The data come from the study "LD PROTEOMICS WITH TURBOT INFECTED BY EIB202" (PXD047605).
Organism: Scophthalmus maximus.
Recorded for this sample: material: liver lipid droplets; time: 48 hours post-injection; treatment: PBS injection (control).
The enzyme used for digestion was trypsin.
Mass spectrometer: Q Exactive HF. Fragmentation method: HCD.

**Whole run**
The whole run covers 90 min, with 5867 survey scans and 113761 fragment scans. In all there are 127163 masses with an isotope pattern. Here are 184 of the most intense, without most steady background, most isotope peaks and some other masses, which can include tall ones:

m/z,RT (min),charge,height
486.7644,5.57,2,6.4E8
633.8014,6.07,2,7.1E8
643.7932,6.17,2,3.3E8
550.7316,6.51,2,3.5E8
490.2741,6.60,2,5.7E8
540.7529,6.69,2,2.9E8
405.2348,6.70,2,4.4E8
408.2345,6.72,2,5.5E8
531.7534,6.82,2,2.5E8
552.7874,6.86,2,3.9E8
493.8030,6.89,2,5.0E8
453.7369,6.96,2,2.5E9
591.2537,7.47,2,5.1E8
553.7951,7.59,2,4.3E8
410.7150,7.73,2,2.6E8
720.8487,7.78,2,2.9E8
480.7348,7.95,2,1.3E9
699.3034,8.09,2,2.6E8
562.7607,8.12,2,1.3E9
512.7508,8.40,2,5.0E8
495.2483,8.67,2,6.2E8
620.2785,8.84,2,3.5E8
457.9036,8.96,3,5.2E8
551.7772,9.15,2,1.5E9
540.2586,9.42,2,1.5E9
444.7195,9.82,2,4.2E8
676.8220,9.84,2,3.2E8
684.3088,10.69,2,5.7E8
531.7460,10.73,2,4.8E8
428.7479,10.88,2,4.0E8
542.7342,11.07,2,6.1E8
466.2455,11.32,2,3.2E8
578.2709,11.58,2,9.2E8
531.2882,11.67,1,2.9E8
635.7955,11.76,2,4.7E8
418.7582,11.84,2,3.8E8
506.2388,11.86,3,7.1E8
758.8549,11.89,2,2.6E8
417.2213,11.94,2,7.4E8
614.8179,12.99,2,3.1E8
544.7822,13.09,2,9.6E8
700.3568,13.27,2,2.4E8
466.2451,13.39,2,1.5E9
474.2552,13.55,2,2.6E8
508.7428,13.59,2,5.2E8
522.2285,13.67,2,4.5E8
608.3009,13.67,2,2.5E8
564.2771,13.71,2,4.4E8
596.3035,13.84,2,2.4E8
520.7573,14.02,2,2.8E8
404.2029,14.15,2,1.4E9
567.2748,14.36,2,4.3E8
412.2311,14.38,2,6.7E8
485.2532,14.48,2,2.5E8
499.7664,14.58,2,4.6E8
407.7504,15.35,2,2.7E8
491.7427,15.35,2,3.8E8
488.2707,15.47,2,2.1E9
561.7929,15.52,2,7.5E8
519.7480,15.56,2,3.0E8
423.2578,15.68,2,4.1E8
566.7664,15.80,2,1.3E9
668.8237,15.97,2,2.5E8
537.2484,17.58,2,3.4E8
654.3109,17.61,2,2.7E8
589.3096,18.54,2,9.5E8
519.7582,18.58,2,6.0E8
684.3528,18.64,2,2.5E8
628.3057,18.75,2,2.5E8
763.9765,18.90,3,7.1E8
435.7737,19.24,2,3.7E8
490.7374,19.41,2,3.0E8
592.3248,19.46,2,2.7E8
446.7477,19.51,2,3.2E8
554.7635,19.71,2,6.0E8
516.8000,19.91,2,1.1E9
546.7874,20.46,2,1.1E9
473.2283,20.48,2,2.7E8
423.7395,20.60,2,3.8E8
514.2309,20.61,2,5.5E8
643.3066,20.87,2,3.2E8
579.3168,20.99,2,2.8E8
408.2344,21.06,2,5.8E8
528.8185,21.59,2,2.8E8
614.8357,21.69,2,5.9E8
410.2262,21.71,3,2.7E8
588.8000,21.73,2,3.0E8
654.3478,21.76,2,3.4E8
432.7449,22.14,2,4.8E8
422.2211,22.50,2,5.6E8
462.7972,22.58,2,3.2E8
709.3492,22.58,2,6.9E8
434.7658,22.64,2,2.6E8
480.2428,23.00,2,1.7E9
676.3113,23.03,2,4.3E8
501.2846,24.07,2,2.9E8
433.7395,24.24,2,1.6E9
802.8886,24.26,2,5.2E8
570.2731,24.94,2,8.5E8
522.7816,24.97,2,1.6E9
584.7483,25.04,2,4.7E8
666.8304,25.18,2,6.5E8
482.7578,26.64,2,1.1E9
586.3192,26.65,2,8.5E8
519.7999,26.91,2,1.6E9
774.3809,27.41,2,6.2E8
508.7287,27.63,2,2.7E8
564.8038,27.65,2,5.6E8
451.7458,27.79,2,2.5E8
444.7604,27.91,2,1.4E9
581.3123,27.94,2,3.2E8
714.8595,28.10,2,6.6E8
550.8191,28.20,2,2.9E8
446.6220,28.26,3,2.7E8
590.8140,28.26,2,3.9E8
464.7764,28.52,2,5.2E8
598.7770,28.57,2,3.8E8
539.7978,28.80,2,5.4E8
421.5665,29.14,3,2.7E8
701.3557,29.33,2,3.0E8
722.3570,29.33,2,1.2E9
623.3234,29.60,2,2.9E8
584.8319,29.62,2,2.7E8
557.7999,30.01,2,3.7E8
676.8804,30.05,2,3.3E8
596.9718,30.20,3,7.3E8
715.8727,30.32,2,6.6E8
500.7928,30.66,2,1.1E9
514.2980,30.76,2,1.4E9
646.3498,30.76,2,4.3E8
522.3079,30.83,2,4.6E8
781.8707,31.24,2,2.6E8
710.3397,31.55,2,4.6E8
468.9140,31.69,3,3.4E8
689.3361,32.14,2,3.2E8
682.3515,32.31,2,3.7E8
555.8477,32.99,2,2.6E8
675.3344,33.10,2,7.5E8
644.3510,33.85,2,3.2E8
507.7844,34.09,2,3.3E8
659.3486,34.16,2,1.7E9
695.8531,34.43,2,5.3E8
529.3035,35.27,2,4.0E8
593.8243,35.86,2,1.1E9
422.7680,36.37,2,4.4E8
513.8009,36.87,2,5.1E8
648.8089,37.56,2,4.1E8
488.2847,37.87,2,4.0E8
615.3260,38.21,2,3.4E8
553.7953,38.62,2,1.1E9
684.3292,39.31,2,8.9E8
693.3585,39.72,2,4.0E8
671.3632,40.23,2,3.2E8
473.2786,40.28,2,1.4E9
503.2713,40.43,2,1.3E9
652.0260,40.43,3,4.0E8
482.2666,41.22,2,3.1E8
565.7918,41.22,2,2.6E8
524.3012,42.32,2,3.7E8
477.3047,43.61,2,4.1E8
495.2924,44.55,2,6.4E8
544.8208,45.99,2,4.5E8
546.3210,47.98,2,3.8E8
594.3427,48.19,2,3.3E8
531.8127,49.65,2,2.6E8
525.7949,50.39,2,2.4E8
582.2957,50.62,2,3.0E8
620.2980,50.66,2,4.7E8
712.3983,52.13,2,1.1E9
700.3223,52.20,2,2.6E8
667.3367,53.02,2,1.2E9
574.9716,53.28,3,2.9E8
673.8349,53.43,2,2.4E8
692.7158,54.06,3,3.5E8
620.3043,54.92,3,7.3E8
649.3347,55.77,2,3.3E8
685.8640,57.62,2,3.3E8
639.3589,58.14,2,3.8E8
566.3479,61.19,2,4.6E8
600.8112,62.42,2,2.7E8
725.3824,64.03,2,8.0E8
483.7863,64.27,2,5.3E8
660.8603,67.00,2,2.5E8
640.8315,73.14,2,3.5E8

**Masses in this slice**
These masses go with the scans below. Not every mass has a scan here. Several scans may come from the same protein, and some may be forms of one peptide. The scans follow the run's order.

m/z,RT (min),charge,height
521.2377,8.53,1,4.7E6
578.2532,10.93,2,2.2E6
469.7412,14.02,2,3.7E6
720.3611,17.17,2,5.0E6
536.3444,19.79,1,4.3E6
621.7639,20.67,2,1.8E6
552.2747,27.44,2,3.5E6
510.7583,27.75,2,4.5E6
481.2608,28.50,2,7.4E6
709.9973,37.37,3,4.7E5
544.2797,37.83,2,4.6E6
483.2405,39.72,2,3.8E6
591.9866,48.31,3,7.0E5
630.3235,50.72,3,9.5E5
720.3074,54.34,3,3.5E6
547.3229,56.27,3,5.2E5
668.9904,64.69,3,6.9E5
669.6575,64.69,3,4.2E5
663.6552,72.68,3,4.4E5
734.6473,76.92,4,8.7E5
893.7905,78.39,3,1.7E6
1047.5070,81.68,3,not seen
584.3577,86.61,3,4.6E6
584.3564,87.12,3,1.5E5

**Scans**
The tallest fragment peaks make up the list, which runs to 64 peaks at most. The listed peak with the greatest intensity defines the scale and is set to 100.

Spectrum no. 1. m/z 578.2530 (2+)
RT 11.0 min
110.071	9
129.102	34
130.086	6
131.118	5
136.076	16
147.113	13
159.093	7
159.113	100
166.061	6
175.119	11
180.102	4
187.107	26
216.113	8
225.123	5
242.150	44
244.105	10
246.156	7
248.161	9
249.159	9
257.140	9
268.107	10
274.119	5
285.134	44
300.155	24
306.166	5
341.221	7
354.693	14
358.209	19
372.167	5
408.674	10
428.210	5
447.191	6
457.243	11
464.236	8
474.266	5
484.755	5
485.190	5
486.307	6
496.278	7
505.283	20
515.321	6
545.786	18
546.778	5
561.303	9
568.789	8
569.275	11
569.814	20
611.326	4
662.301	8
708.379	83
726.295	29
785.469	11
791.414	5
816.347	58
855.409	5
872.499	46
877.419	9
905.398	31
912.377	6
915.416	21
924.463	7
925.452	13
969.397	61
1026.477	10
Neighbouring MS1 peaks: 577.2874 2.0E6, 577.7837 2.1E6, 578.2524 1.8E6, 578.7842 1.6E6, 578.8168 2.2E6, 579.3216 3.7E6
Peptide: SVGWM(ox)DSETK
Confidence: 99%
Protein: Endothelin-converting enzyme 1 (F2P81_013286, A0A6A4STU5)
Fragment ions: [(147.113, "y1"), (248.161, "y2"), (464.236, "y4"), (726.295, "y6"), (912.377, "y7"), (969.397, "y8"), (187.107, "b2"), (129.102, "y1-18"), (130.086, "y1-17"), (662.301, "y6-64"), (905.398, "y8-64"), (159.113, "a2"), (159.093, "immonium W")]
Likely interfering peptide: FHSWLKPGGK (2+, m/z 578.82): b2 285.134, y4 358.209, b3 372.167, y5 486.307, y7 785.469, y8 872.499

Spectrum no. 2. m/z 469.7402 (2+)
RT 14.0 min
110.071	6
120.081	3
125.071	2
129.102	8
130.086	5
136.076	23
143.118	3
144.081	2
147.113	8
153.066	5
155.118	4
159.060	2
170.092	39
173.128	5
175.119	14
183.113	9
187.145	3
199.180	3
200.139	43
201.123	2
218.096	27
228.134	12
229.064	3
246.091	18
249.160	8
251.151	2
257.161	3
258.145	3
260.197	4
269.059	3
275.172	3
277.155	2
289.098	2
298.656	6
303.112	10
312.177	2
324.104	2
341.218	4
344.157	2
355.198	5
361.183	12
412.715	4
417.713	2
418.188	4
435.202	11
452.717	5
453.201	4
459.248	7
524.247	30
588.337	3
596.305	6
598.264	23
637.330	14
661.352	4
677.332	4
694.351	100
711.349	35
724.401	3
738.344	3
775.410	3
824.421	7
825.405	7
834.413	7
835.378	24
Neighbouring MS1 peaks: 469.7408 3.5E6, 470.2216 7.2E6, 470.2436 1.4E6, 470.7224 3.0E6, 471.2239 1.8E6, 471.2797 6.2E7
Peptide: NLLYC(cam)QK
Confidence: 98%
Protein: Aquaporin (aqp12, A0A2U9C5E3)
Fragment ions: [(147.113, "y1"), (275.172, "y2"), (435.202, "y3"), (598.264, "y4"), (711.349, "y5"), (228.134, "b2"), (341.218, "b3"), (129.102, "y1-18"), (130.086, "y1-17"), (257.161, "y2-18"), (258.145, "y2-17"), (200.139, "a2"), (136.076, "immonium Y")]
Likely interfering peptide: NMGLYGER (2+, m/z 470.22): y1 175.119, b2 246.091, b3 303.112, y3 361.183, y4 524.247, y5 637.330, y6 694.351

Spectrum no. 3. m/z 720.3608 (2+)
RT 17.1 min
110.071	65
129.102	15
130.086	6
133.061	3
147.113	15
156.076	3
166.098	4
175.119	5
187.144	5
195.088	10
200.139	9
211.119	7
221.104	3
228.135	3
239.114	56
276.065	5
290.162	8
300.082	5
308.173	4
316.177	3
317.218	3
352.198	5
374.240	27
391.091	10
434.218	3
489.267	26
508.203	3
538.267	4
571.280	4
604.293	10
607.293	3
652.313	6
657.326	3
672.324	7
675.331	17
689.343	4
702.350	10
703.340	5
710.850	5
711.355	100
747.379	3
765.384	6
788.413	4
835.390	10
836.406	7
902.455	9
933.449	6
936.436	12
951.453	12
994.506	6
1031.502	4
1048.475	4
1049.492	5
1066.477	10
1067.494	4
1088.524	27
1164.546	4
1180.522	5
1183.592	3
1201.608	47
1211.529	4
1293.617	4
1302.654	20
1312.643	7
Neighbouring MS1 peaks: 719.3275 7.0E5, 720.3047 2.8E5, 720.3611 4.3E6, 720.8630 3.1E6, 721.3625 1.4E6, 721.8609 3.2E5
Peptide: HTLGENIADN(deam)GGLK
Confidence: 99%
Protein: Endothelin-converting enzyme 1 (F2P81_013286, A0A6A4STU5)
Fragment ions: [(147.113, "y1"), (317.218, "y3"), (374.240, "y4"), (489.267, "y5"), (604.293, "y6"), (675.331, "y7"), (788.413, "y8"), (902.455, "y9"), (1031.502, "y10"), (1088.524, "y11"), (1201.608, "y12"), (1302.654, "y13"), (239.114, "b2"), (352.198, "b3"), (538.267, "b5"), (765.384, "b7"), (951.453, "b9"), (1066.477, "b10"), (1180.522, "b12"), (1293.617, "b13"), (129.102, "y1-18"), (130.086, "y1-17"), (657.326, "y7-18"), (1183.592, "y12-18"), (221.104, "b2-18"), (747.379, "b7-18"), (933.449, "b9-18"), (1048.475, "b10-18"), (211.119, "a2"), (711.355, "parent-18(2+)"), (200.139, "int(NI-28)"), (228.135, "int(NI)"), (110.071, "immonium H")]

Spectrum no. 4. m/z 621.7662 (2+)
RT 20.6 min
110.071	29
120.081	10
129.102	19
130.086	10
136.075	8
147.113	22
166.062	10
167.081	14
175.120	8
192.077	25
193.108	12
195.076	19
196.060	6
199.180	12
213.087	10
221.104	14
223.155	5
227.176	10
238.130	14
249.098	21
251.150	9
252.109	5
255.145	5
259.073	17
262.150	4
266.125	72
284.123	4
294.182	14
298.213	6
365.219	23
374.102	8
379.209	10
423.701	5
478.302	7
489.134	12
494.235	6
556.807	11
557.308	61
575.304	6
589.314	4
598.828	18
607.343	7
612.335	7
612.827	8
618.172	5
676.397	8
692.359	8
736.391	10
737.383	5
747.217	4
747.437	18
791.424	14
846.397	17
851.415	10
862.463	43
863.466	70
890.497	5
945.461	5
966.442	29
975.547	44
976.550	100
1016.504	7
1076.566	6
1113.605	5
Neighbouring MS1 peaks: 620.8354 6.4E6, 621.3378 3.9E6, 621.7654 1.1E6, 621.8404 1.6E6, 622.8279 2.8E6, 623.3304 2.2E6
Peptide: EM(ox)DDEEIAFK
Confidence: 99%
Protein: Putative translation machinery-associated protein 7-like (SMAX5B_001090, A0A2U9BE35)
Fragment ions: [(147.113, "y1"), (294.182, "y2"), (365.219, "y3"), (478.302, "y4"), (607.343, "y5"), (736.391, "y6"), (851.415, "y7"), (966.442, "y8"), (129.102, "y1-18"), (130.086, "y1-17"), (213.087, "b2-64"), (259.073, "b2-18"), (374.102, "b3-18"), (489.134, "b4-18"), (618.172, "b5-18"), (747.217, "b6-18"), (120.081, "immonium F")]

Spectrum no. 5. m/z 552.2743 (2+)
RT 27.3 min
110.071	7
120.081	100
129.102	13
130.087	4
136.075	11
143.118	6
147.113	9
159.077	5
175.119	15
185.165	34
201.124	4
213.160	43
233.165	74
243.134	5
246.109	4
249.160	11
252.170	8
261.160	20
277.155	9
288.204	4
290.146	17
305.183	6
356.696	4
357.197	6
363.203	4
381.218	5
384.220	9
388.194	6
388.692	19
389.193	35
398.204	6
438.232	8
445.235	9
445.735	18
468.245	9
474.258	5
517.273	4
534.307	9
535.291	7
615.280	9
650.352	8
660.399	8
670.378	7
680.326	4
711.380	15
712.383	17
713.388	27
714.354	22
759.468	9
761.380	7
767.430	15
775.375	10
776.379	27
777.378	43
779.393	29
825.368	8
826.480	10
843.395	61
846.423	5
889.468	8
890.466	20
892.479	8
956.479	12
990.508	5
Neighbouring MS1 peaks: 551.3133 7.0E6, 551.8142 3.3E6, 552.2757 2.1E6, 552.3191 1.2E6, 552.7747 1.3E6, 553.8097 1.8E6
Peptide: FLEVM(ox)YGTK
Confidence: 99%
Protein: Endothelin-converting enzyme 1 (F2P81_013286, A0A6A4STU5)
Fragment ions: [(147.113, "y1"), (305.183, "y3"), (468.245, "y4"), (615.280, "y5"), (714.354, "y6"), (843.395, "y7"), (956.479, "y8"), (261.160, "b2"), (129.102, "y1-18"), (130.087, "y1-17"), (650.352, "y6-64"), (779.393, "y7-64"), (892.479, "y8-64"), (233.165, "a2"), (120.081, "immonium F"), (136.075, "immonium Y")]

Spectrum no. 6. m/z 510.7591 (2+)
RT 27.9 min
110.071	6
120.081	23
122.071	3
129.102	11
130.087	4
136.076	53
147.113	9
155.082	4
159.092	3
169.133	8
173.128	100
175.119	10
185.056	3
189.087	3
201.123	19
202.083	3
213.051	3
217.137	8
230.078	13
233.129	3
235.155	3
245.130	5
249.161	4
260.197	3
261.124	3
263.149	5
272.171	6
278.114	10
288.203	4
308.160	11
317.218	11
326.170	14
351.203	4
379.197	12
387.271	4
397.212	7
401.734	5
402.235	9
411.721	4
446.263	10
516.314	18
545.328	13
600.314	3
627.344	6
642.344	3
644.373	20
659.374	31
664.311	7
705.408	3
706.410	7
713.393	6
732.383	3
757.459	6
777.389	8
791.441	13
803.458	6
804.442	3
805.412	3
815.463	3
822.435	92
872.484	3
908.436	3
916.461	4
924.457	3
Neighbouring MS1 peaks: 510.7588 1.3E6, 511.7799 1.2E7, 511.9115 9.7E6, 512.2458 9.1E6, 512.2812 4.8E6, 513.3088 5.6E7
Peptide: DNFQEVLR
Confidence: 99%
Protein: Endothelin-converting enzyme 1 (F2P81_013286, A0A6A4STU5)
Fragment ions: [(175.119, "y1"), (288.203, "y2"), (387.271, "y3"), (516.314, "y4"), (644.373, "y5"), (791.441, "y6"), (230.078, "b2"), (627.344, "y5-17"), (213.051, "b2-17"), (202.083, "a2"), (120.081, "immonium F")]

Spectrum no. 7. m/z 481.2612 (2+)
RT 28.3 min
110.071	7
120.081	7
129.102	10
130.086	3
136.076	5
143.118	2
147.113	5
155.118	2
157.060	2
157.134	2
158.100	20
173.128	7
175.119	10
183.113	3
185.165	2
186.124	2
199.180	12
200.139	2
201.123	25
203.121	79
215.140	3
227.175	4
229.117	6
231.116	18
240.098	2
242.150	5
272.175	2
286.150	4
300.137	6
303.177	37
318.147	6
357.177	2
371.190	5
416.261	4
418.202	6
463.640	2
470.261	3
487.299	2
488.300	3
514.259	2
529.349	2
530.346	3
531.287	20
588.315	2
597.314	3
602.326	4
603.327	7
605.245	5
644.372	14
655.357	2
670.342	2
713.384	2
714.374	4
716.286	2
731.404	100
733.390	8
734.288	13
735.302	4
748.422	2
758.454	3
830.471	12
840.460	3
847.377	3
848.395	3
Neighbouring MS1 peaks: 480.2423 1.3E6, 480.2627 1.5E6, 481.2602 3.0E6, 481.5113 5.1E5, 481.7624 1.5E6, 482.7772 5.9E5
Peptide: MVSILDQR
Confidence: 99%
Protein: Endothelin-converting enzyme 1 (F2P81_013286, A0A6A4STU5)
Fragment ions: [(175.119, "y1"), (303.177, "y2"), (418.202, "y3"), (531.287, "y4"), (644.372, "y5"), (731.404, "y6"), (830.471, "y7"), (231.116, "b2"), (318.147, "b3"), (286.150, "y2-17"), (514.259, "y4-17"), (714.374, "y6-17"), (300.137, "b3-18"), (203.121, "a2"), (173.128, "int(SI-28)"), (183.113, "int(SI-18)"), (199.180, "int(IL-28)"), (201.123, "int(SI)"), (227.175, "int(IL)"), (229.117, "int(LD)"), (357.177, "int(LDQ)"), (470.261, "int(ILDQ)")]

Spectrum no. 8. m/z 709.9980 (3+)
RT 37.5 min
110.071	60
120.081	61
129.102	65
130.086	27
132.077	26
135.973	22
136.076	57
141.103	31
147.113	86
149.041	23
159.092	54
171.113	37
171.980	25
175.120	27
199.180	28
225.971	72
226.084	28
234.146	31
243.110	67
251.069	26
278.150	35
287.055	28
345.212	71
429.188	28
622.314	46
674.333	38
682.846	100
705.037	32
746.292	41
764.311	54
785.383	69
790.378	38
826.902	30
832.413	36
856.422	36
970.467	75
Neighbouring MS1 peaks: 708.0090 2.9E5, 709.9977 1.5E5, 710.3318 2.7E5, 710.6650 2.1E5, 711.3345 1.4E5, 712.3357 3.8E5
Peptide: NQWSM(ox)TPPTVNAYYNPTK
Confidence: 99%
Protein: Endothelin-converting enzyme 1 (F2P81_013286, A0A6A4STU5)
Fragment ions: [(147.113, "y1"), (345.212, "y3"), (622.314, "y5"), (785.383, "y6"), (856.422, "y7"), (970.467, "y8"), (682.846, "y12(2+)"), (243.110, "b2"), (429.188, "b3"), (764.311, "b6"), (129.102, "y1-18"), (130.086, "y1-17"), (674.333, "y12-17(2+)"), (226.084, "b2-17"), (746.292, "b6-18"), (136.076, "immonium Y"), (159.092, "immonium W")]

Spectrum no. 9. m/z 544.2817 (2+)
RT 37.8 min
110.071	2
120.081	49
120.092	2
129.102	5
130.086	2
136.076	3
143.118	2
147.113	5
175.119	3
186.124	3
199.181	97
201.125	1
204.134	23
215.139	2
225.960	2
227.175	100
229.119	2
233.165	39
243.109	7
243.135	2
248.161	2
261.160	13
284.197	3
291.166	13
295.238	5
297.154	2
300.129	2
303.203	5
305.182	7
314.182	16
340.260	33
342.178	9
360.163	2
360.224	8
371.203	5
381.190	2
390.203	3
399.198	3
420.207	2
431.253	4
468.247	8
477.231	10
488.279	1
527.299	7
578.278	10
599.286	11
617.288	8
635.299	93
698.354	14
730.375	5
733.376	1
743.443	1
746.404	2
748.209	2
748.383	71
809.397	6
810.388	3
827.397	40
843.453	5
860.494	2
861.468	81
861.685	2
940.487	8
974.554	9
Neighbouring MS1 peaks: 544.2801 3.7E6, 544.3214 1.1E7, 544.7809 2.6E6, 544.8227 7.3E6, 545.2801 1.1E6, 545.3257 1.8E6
Compared with scan 5, this peptide measures about 15.99 Da lighter. Shared peaks include that scan's b2, y1, y3 and y4. Shifted by that mass: scan 5's y5 to 599.286, y6 to 698.354, y7 to 827.397, y8 to 940.487.
Peptide: FLEVMYGTK
Confidence: 90%
Protein: Endothelin-converting enzyme 1 (F2P81_013286, A0A6A4STU5)
Fragment ions: [(147.113, "y1"), (248.161, "y2"), (305.182, "y3"), (468.247, "y4"), (599.286, "y5"), (698.354, "y6"), (827.397, "y7"), (940.487, "y8"), (261.160, "b2"), (390.203, "b3"), (129.102, "y1-18"), (130.086, "y1-17"), (233.165, "a2"), (120.081, "immonium F"), (136.076, "immonium Y")]
Likely interfering peptide: LLIIGESGVGK (2+, m/z 543.33): y2 204.134, b2 227.175, y3 303.203, b3 340.260, y4 360.224, y8 746.404

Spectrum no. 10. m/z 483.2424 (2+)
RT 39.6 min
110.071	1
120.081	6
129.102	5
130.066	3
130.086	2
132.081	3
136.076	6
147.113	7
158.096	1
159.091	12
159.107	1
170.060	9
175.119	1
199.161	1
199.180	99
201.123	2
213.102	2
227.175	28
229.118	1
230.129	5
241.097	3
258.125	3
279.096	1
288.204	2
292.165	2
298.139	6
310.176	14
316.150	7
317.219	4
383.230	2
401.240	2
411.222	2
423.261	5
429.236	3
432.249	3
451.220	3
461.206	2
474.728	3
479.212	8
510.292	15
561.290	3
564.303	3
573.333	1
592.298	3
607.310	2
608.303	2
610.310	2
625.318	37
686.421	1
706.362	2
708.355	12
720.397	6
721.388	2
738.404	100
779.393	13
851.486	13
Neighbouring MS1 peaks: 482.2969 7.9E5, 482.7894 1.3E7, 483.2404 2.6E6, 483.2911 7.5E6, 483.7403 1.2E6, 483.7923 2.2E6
Peptide: WAFEDGLK
Confidence: 90%
Protein: Endothelin-converting enzyme 1 (F2P81_013286, A0A6A4STU5)
Fragment ions: [(147.113, "y1"), (317.219, "y3"), (432.249, "y4"), (561.290, "y5"), (708.355, "y6"), (779.393, "y7"), (258.125, "b2"), (129.102, "y1-18"), (130.086, "y1-17"), (230.129, "a2"), (474.728, "parent-17(2+)"), (120.081, "immonium F"), (159.091, "immonium W")]

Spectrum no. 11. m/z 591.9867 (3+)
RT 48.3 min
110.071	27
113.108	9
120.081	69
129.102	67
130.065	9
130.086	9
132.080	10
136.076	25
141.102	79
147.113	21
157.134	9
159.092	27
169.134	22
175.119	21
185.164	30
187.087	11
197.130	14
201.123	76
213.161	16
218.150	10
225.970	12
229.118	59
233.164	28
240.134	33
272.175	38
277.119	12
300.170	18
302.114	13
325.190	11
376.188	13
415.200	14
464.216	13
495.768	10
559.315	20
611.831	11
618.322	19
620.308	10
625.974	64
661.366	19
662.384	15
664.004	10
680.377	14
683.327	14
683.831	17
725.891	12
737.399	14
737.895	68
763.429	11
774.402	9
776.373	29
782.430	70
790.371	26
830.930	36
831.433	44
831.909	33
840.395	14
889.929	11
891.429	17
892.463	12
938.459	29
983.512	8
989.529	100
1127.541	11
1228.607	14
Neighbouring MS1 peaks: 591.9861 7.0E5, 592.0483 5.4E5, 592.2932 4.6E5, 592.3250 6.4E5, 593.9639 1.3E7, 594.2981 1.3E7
Peptide: IWDLEKPETPVFTAK
Confidence: 99%
Protein: WD repeat-containing protein 74 (wdr74, A0A8D3CKV3)
Fragment ions: [(147.113, "y1"), (218.150, "y2"), (662.384, "y6"), (763.429, "y7"), (892.463, "y8"), (989.529, "y9"), (559.315, "y10(2+)"), (680.377, "y12(2+)"), (737.895, "y13(2+)"), (830.930, "y14(2+)"), (300.170, "b2"), (415.200, "b3"), (129.102, "y1-18"), (130.086, "y1-17"), (201.123, "y2-17"), (272.175, "a2"), (120.081, "immonium F"), (159.092, "immonium W"), (831.433, "y14(2+) M+1")]
Likely interfering peptide: VEFLPVQWHTSLHGDATGVDR (4+, m/z 591.80): y1 175.119, b2 229.118, b3 376.188, y6 618.322, y8 790.371, y11 1127.541

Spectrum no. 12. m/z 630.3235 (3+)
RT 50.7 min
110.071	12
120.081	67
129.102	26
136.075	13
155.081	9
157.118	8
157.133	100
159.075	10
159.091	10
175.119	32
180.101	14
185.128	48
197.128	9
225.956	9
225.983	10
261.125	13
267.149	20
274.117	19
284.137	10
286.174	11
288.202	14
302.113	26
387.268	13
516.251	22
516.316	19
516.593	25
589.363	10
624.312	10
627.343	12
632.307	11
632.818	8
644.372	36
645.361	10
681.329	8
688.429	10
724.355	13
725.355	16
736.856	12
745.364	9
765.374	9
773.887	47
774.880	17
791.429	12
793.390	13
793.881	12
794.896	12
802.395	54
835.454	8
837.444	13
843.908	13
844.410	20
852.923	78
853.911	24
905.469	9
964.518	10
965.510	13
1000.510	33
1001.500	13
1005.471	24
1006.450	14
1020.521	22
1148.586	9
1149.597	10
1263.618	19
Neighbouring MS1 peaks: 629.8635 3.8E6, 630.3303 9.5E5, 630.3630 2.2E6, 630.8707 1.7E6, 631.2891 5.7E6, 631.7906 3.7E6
Relative to scan 6, this peptide measures about 868.45 Da heavier. Shared peaks include that scan's y1, y2, y3, y4, y5 and y6.
Peptide: ALTGPWDKDNFQEVLR
Confidence: 99%
Protein: Endothelin-converting enzyme 1 (F2P81_013286, A0A6A4STU5)
Fragment ions: [(175.119, "y1"), (288.202, "y2"), (387.268, "y3"), (516.316, "y4"), (644.372, "y5"), (791.429, "y6"), (905.469, "y7"), (1020.521, "y8"), (1148.586, "y9"), (1263.618, "y10"), (725.355, "y11(2+)"), (773.887, "y12(2+)"), (802.395, "y13(2+)"), (852.923, "y14(2+)"), (185.128, "b2"), (286.174, "b3"), (627.343, "y5-17"), (765.374, "y12-17(2+)"), (793.390, "y13-18(2+)"), (793.881, "y13-17(2+)"), (843.908, "y14-18(2+)"), (844.410, "y14-17(2+)"), (157.133, "a2"), (624.312, "parent-18(3+)"), (155.081, "int(GP)"), (159.075, "int(TG)"), (274.117, "int(WD-28)"), (284.137, "int(PW)"), (302.113, "int(WD)"), (120.081, "immonium F"), (159.091, "immonium W"), (1149.597, "y9 M+1")]

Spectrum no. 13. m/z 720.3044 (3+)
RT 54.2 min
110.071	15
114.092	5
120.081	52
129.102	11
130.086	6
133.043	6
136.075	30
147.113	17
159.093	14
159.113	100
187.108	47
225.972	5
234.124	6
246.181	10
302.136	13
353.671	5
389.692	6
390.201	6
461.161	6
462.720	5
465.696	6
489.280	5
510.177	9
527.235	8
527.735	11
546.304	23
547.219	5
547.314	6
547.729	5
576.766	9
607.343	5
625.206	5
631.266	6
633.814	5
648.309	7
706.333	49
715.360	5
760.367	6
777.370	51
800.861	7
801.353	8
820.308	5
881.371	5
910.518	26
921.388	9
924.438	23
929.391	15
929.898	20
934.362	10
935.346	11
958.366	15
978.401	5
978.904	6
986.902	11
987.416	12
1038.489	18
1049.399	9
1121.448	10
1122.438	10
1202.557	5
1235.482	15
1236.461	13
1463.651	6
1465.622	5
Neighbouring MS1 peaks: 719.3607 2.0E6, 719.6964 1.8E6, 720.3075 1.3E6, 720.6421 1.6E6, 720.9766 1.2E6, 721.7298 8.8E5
Peptide: SVDPC(cam)HDFYNFAC(cam)GGWVK
Confidence: 90%
Protein: Endothelin-converting enzyme 1 (F2P81_013286, A0A6A4STU5)
Fragment ions: [(147.113, "y1"), (246.181, "y2"), (489.280, "y4"), (546.304, "y5"), (706.333, "y6"), (353.671, "y6(2+)"), (777.370, "y7"), (924.438, "y8"), (462.720, "y8(2+)"), (1038.489, "y9"), (1463.651, "y12"), (800.861, "y13(2+)"), (929.391, "y15(2+)"), (986.902, "y16(2+)"), (187.108, "b2"), (302.136, "b3"), (958.366, "b8"), (1121.448, "b9"), (1235.482, "b10"), (129.102, "y1-18"), (130.086, "y1-17"), (978.401, "y16-17(2+)"), (159.113, "a2"), (461.161, "int(C(cam)GGW)"), (510.177, "int(DPC(cam)H)"), (820.308, "int(PC(cam)HDFY)"), (110.071, "immonium H"), (120.081, "immonium F"), (133.043, "immonium C(cam)"), (136.075, "immonium Y"), (159.093, "immonium W"), (929.898, "y15(2+) M+1"), (978.904, "y16-17(2+) M+1")]

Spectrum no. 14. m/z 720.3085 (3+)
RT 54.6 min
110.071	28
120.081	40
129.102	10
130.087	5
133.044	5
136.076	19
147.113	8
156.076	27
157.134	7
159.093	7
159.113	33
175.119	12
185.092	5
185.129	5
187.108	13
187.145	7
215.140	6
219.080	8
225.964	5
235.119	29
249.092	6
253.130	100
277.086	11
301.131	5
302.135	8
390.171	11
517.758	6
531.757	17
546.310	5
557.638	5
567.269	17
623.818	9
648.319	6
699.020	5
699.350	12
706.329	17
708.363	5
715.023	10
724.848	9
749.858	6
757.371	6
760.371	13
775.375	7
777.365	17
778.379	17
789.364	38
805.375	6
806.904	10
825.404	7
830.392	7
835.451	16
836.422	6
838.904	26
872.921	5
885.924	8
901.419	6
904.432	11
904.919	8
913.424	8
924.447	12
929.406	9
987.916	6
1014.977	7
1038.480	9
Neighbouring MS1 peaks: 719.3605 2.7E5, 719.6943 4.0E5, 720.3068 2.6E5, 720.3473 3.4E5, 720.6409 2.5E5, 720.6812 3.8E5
The same precursor as scan 13 and at about the same time. Recurring here: scan 13's b3, y1, y5, y6, y7, y8, y9 and y15(2+).
Peptide: SVDPC(cam)HDFYNFAC(cam)GGWVK
Confidence: 90%
Protein: Endothelin-converting enzyme 1 (F2P81_013286, A0A6A4STU5)
Fragment ions: [(147.113, "y1"), (546.310, "y5"), (706.329, "y6"), (777.365, "y7"), (924.447, "y8"), (1038.480, "y9"), (929.406, "y15(2+)"), (187.108, "b2"), (302.135, "b3"), (129.102, "y1-18"), (130.087, "y1-17"), (159.113, "a2"), (301.131, "int(GGW)"), (110.071, "immonium H"), (120.081, "immonium F"), (133.044, "immonium C(cam)"), (136.076, "immonium Y"), (159.093, "immonium W")]

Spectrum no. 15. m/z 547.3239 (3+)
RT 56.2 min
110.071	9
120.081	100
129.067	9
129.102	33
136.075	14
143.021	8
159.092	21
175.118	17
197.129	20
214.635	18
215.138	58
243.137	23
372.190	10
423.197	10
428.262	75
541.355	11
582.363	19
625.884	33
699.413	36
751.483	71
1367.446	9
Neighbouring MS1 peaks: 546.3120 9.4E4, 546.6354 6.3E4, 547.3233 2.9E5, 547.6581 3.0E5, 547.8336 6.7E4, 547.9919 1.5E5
Peptide: ELFSGLNKPLLPVGR
Confidence: 99%
Protein: Endothelin-converting enzyme 1 (F2P81_013286, A0A6A4STU5)
Fragment ions: [(175.118, "y1"), (428.262, "y4"), (214.635, "y4(2+)"), (541.355, "y5"), (751.483, "y7"), (582.363, "y11(2+)"), (625.884, "y12(2+)"), (699.413, "y13(2+)"), (243.137, "b2"), (372.190, "b3-18"), (215.138, "a2"), (197.129, "int(PV)"), (120.081, "immonium F")]

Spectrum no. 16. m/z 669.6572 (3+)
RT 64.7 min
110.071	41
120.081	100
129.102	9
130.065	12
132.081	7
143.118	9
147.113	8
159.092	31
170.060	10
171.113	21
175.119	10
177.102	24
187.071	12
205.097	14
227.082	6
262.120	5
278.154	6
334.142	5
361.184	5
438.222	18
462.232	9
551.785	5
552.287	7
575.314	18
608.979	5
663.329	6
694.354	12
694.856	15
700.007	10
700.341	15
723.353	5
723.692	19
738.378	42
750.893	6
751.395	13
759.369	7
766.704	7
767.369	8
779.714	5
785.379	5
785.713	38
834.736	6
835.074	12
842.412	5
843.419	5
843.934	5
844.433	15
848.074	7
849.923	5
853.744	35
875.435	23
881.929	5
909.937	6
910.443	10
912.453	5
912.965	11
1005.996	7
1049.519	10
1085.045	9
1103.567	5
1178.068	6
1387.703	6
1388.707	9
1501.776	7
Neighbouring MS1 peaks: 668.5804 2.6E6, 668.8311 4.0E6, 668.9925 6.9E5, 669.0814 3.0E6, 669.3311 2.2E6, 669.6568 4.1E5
Peptide: WGPFSNLWEHNM(ox)LVMK picked at isotope +2
Confidence: 65%
Protein: Endothelin-converting enzyme 1 (F2P81_013286, A0A6A4STU5), if the peptide is right
Fragment ions: [(147.113, "y1"), (278.154, "y2"), (751.395, "y6"), (759.369, "y12(2+)"), (909.937, "y15(2+)"), (129.102, "y1-18"), (110.071, "immonium H"), (120.081, "immonium F"), (159.092, "immonium W"), (910.443, "y15(2+) M+1")]

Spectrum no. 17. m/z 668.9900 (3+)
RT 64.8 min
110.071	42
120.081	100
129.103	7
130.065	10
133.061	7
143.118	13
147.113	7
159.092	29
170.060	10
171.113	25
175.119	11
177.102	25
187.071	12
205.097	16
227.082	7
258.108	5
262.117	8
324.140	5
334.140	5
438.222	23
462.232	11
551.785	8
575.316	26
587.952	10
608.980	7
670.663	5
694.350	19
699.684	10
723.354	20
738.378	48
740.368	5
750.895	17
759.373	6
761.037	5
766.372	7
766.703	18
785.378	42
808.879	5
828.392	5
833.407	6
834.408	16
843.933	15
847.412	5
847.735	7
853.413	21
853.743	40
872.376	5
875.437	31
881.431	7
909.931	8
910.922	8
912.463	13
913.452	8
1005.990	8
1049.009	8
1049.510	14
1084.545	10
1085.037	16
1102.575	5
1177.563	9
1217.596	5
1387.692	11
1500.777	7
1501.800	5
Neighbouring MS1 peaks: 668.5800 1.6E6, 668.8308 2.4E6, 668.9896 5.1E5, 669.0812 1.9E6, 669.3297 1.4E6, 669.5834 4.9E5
Peptide: WGPFSNLWEHNMLVM(ox)K
Confidence: 55%
Competing matches: WGPFSNLWEHNM(ox)LVMK, 35%
The site of the modification is ambiguous.
Protein: Endothelin-converting enzyme 1 (F2P81_013286, A0A6A4STU5)
Fragment ions (first sequence): [(147.113, "y1"), (759.373, "y12(2+)"), (881.431, "y14(2+)"), (587.952, "y14(3+)"), (909.931, "y15(2+)"), (129.103, "y1-18"), (847.412, "b14-18(2+)"), (110.071, "immonium H"), (120.081, "immonium F"), (159.092, "immonium W")]
Likely interfering peptide: IGFGEASGEHWLGLDNLHYLTGER (4+, m/z 668.58): b2 171.113, y1 175.119, y4 462.232, y5 575.316, y6 738.378, y7 875.437, y10 1217.596, y12 1387.692, y13 1500.777

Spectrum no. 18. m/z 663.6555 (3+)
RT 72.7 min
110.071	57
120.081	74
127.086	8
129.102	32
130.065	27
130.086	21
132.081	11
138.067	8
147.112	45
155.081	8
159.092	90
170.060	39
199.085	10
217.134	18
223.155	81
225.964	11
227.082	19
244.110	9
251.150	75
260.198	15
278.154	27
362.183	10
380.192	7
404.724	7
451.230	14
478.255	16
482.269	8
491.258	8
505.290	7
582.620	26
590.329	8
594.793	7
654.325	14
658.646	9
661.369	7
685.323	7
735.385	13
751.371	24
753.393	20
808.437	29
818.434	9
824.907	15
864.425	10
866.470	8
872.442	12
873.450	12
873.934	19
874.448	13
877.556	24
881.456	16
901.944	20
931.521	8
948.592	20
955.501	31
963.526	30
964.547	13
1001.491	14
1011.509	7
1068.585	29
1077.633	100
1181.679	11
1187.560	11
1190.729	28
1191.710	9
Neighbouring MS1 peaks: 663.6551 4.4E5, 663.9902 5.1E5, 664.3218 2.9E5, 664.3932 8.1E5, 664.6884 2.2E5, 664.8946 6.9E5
Peptide: WGPFSNLWEHNMLVMK
Confidence: 99%
Protein: Endothelin-converting enzyme 1 (F2P81_013286, A0A6A4STU5)
Fragment ions: [(147.112, "y1"), (278.154, "y2"), (735.385, "y6"), (872.442, "y7"), (1001.491, "y8"), (1187.560, "y9"), (751.371, "y12(2+)"), (824.907, "y13(2+)"), (582.620, "y14(3+)"), (901.944, "y15(2+)"), (244.110, "b2"), (129.102, "y1-18"), (130.086, "y1-17"), (864.425, "y14-18(2+)"), (110.071, "immonium H"), (120.081, "immonium F"), (159.092, "immonium W"), (873.450, "y7 M+1"), (874.448, "y7 M+2")]
Likely interfering peptide: KYSQFINFPIYVWASK (3+, m/z 664.35): y5 590.329, b5 654.325, y6 753.393, b7 881.456, y8 963.526

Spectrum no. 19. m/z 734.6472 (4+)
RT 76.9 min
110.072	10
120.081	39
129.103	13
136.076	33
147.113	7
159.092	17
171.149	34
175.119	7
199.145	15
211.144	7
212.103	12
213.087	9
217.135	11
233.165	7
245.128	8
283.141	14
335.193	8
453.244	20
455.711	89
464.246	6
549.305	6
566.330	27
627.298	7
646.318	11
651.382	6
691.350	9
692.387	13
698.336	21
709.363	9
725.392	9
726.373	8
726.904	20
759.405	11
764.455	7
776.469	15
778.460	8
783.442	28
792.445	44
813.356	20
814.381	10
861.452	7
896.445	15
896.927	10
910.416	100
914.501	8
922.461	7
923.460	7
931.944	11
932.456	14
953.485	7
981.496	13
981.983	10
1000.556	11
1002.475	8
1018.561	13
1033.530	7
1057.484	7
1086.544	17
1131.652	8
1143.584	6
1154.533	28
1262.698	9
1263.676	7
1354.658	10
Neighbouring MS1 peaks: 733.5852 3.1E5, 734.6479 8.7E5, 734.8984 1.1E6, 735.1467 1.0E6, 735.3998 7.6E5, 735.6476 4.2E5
Peptide: none found

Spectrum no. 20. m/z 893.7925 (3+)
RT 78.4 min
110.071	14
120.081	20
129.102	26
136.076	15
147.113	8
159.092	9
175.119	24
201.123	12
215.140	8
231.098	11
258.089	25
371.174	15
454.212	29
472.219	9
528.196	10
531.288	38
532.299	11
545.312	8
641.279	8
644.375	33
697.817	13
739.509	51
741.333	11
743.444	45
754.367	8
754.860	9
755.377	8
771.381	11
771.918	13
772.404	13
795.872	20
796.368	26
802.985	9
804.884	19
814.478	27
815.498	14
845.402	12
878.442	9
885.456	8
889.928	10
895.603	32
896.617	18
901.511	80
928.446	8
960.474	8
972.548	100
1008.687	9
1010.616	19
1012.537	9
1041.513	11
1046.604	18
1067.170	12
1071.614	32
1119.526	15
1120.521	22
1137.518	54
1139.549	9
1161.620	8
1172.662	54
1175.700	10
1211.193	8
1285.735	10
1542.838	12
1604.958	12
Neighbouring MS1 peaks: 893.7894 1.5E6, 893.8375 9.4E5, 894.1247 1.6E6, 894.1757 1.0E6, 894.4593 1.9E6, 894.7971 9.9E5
Peptide: QTHPGLC(cam)LTEPC(cam)ITVASAVIGALDR
Confidence: 90%
Protein: Endothelin-converting enzyme 1 (F2P81_013286, A0A6A4STU5)
Fragment ions: [(175.119, "y1"), (531.288, "y5"), (644.375, "y6"), (743.444, "y7"), (814.478, "y8"), (901.511, "y9"), (972.548, "y10"), (1071.614, "y11"), (1172.662, "y12"), (1285.735, "y13"), (1542.838, "y15"), (771.918, "y15(2+)"), (1137.518, "b10"), (697.817, "b12(2+)"), (754.367, "b13(2+)"), (804.884, "b14(2+)"), (889.928, "b16(2+)"), (878.442, "y17-17(2+)"), (1119.526, "b10-18"), (1120.521, "b10-17"), (795.872, "b14-18(2+)"), (796.368, "b14-17(2+)"), (845.402, "b15-18(2+)"), (201.123, "int(TV)"), (215.140, "int(LT)"), (231.098, "int(TE)"), (258.089, "int(PC(cam))"), (371.174, "int(PC(cam)I)"), (472.219, "int(PC(cam)IT)"), (110.071, "immonium H")]

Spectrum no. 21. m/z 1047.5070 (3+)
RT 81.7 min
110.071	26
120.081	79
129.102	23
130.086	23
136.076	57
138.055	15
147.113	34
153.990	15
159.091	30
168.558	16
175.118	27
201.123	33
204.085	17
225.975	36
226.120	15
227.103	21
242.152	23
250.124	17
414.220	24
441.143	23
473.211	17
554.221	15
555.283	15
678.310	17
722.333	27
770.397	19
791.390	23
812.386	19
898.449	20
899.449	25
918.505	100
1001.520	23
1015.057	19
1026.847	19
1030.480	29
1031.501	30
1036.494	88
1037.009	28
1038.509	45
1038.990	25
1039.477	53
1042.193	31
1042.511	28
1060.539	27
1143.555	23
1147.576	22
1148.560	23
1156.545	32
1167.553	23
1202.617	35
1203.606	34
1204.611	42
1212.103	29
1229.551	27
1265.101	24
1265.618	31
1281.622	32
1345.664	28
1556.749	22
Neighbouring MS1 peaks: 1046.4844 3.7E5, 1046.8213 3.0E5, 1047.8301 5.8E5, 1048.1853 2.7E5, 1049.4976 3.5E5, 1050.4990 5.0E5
Peptide: unidentified

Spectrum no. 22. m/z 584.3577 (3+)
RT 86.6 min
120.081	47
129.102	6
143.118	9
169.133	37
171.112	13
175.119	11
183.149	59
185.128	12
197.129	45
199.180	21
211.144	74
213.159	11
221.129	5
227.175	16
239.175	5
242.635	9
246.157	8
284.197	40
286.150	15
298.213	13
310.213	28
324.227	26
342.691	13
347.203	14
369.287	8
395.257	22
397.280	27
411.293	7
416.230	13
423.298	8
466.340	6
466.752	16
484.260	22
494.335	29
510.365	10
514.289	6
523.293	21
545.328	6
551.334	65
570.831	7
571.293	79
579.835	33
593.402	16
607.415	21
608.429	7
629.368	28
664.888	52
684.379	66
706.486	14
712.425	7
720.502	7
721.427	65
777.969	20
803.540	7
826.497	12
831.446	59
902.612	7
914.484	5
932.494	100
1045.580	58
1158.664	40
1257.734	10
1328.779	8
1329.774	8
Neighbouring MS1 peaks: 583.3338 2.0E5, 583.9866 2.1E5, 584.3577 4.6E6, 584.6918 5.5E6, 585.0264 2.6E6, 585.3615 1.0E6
Peptide: VPLIAVLLTFLSHTAR
Confidence: 99%
Protein: Aquaporin (aqp12, A0A2U9C5E3)
Fragment ions: [(175.119, "y1"), (246.157, "y2"), (347.203, "y3"), (484.260, "y4"), (242.635, "y4(2+)"), (571.293, "y5"), (286.150, "y5(2+)"), (684.379, "y6"), (342.691, "y6(2+)"), (831.446, "y7"), (416.230, "y7(2+)"), (932.494, "y8"), (466.752, "y8(2+)"), (1045.580, "y9"), (523.293, "y9(2+)"), (1158.664, "y10"), (579.835, "y10(2+)"), (1257.734, "y11"), (629.368, "y11(2+)"), (1328.779, "y12"), (664.888, "y12(2+)"), (721.427, "y13(2+)"), (777.969, "y14(2+)"), (826.497, "y15(2+)"), (551.334, "y15(3+)"), (197.129, "b2"), (310.213, "b3"), (423.298, "b4"), (494.335, "b5"), (593.402, "b6"), (706.486, "b7"), (914.484, "y8-18"), (514.289, "y9-18(2+)"), (570.831, "y10-18(2+)"), (712.425, "y13-18(2+)"), (902.612, "b9-18"), (169.133, "a2"), (466.340, "a5"), (143.118, "int(AV-28)"), (171.112, "int(AV)"), (183.149, "int(PL-28)"), (185.128, "int(IA)"), (199.180, "int(LI-28)"), (211.144, "int(PL)"), (213.159, "int(VL)"), (227.175, "int(LI)"), (284.197, "int(IAV)"), (298.213, "int(LIA)"), (324.227, "int(PLI)"), (397.280, "int(LIAV)"), (607.415, "int(PLIAVL)"), (120.081, "immonium F"), (1329.774, "y12 M+1")]

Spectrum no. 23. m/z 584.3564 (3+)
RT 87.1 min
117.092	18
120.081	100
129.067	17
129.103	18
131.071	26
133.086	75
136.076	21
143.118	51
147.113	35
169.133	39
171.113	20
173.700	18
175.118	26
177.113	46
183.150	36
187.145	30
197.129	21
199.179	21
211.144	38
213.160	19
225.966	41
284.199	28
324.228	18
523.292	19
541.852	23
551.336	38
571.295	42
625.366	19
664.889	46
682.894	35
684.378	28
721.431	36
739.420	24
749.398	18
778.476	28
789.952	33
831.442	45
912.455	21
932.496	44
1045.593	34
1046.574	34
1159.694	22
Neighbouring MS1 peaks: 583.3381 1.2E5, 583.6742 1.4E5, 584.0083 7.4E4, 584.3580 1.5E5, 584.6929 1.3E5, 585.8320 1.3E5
The same precursor as scan 22. Shared peaks include that scan's y5, y6, y7, y8, y9(2+), y12(2+), y13(2+) and y15(3+).
Peptide: VPLIAVLLTFLSHTAR
Confidence: 99%
Protein: Aquaporin (aqp12, A0A2U9C5E3)
Fragment ions: [(175.118, "y1"), (571.295, "y5"), (684.378, "y6"), (831.442, "y7"), (932.496, "y8"), (523.292, "y9(2+)"), (664.889, "y12(2+)"), (721.431, "y13(2+)"), (551.336, "y15(3+)"), (197.129, "b2"), (169.133, "a2"), (284.199, "int(IAV)"), (324.228, "int(PLI)"), (120.081, "immonium F")]

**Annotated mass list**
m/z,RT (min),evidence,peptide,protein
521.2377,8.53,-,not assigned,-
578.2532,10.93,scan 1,SVGWM(ox)DSETK,Endothelin-converting enzyme 1 (A0A6A4STU5)
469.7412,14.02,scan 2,NLLYC(cam)QK,aqp12
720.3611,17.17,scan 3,HTLGENIADN(deam)GGLK,Endothelin-converting enzyme 1 (A0A6A4STU5)
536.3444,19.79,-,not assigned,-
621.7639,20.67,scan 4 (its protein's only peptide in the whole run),EM(ox)DDEEIAFK,Putative translation machinery-associated protein 7-like (A0A2U9BE35) (rests on one peptide)
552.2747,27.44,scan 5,FLEVM(ox)YGTK,Endothelin-converting enzyme 1 (A0A6A4STU5)
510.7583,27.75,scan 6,DNFQEVLR,Endothelin-converting enzyme 1 (A0A6A4STU5)
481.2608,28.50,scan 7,MVSILDQR,Endothelin-converting enzyme 1 (A0A6A4STU5)
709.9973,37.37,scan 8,NQWSM(ox)TPPTVNAYYNPTK,Endothelin-converting enzyme 1 (A0A6A4STU5)
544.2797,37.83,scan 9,FLEVMYGTK,Endothelin-converting enzyme 1 (A0A6A4STU5)
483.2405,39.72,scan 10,WAFEDGLK,Endothelin-converting enzyme 1 (A0A6A4STU5)
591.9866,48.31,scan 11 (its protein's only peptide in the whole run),IWDLEKPETPVFTAK,wdr74 (rests on one peptide)
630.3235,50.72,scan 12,ALTGPWDKDNFQEVLR,Endothelin-converting enzyme 1 (A0A6A4STU5)
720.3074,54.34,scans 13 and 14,SVDPC(cam)HDFYNFAC(cam)GGWVK,Endothelin-converting enzyme 1 (A0A6A4STU5)
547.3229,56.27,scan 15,ELFSGLNKPLLPVGR,Endothelin-converting enzyme 1 (A0A6A4STU5)
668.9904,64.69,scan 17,WGPFSNLWEHNMLVM(ox)K (site uncertain),Endothelin-converting enzyme 1 (A0A6A4STU5)
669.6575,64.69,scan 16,WGPFSNLWEHNM(ox)LVMK picked at isotope +2 (uncertain),"Endothelin-converting enzyme 1 (A0A6A4STU5), if the peptide is right"
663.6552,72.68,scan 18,WGPFSNLWEHNMLVMK,Endothelin-converting enzyme 1 (A0A6A4STU5)
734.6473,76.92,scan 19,not assigned,-
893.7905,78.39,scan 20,QTHPGLC(cam)LTEPC(cam)ITVASAVIGALDR,Endothelin-converting enzyme 1 (A0A6A4STU5)
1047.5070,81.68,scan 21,not assigned,-
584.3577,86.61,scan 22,VPLIAVLLTFLSHTAR,aqp12
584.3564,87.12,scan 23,VPLIAVLLTFLSHTAR,aqp12

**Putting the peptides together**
- Scans 1, 3, 5, 6, 7, 8, 9, 10, 12, 13, 14, 15, 17, 18 and 20: 12 peptides of Endothelin-converting enzyme 1 (F2P81_013286, A0A6A4STU5). These scans cover residues 75-117, 128-143, 193-208, 384-391, 399-407, 455-472, 538-555, 645-658 and 1980-1994 of its 2228 residues. Scan 16 may belong here too.
- Scans 2, 22 and 23: 2 peptides of Aquaporin (aqp12, A0A2U9C5E3). These scans cover residues 185-200 and 257-263 of its 279 residues.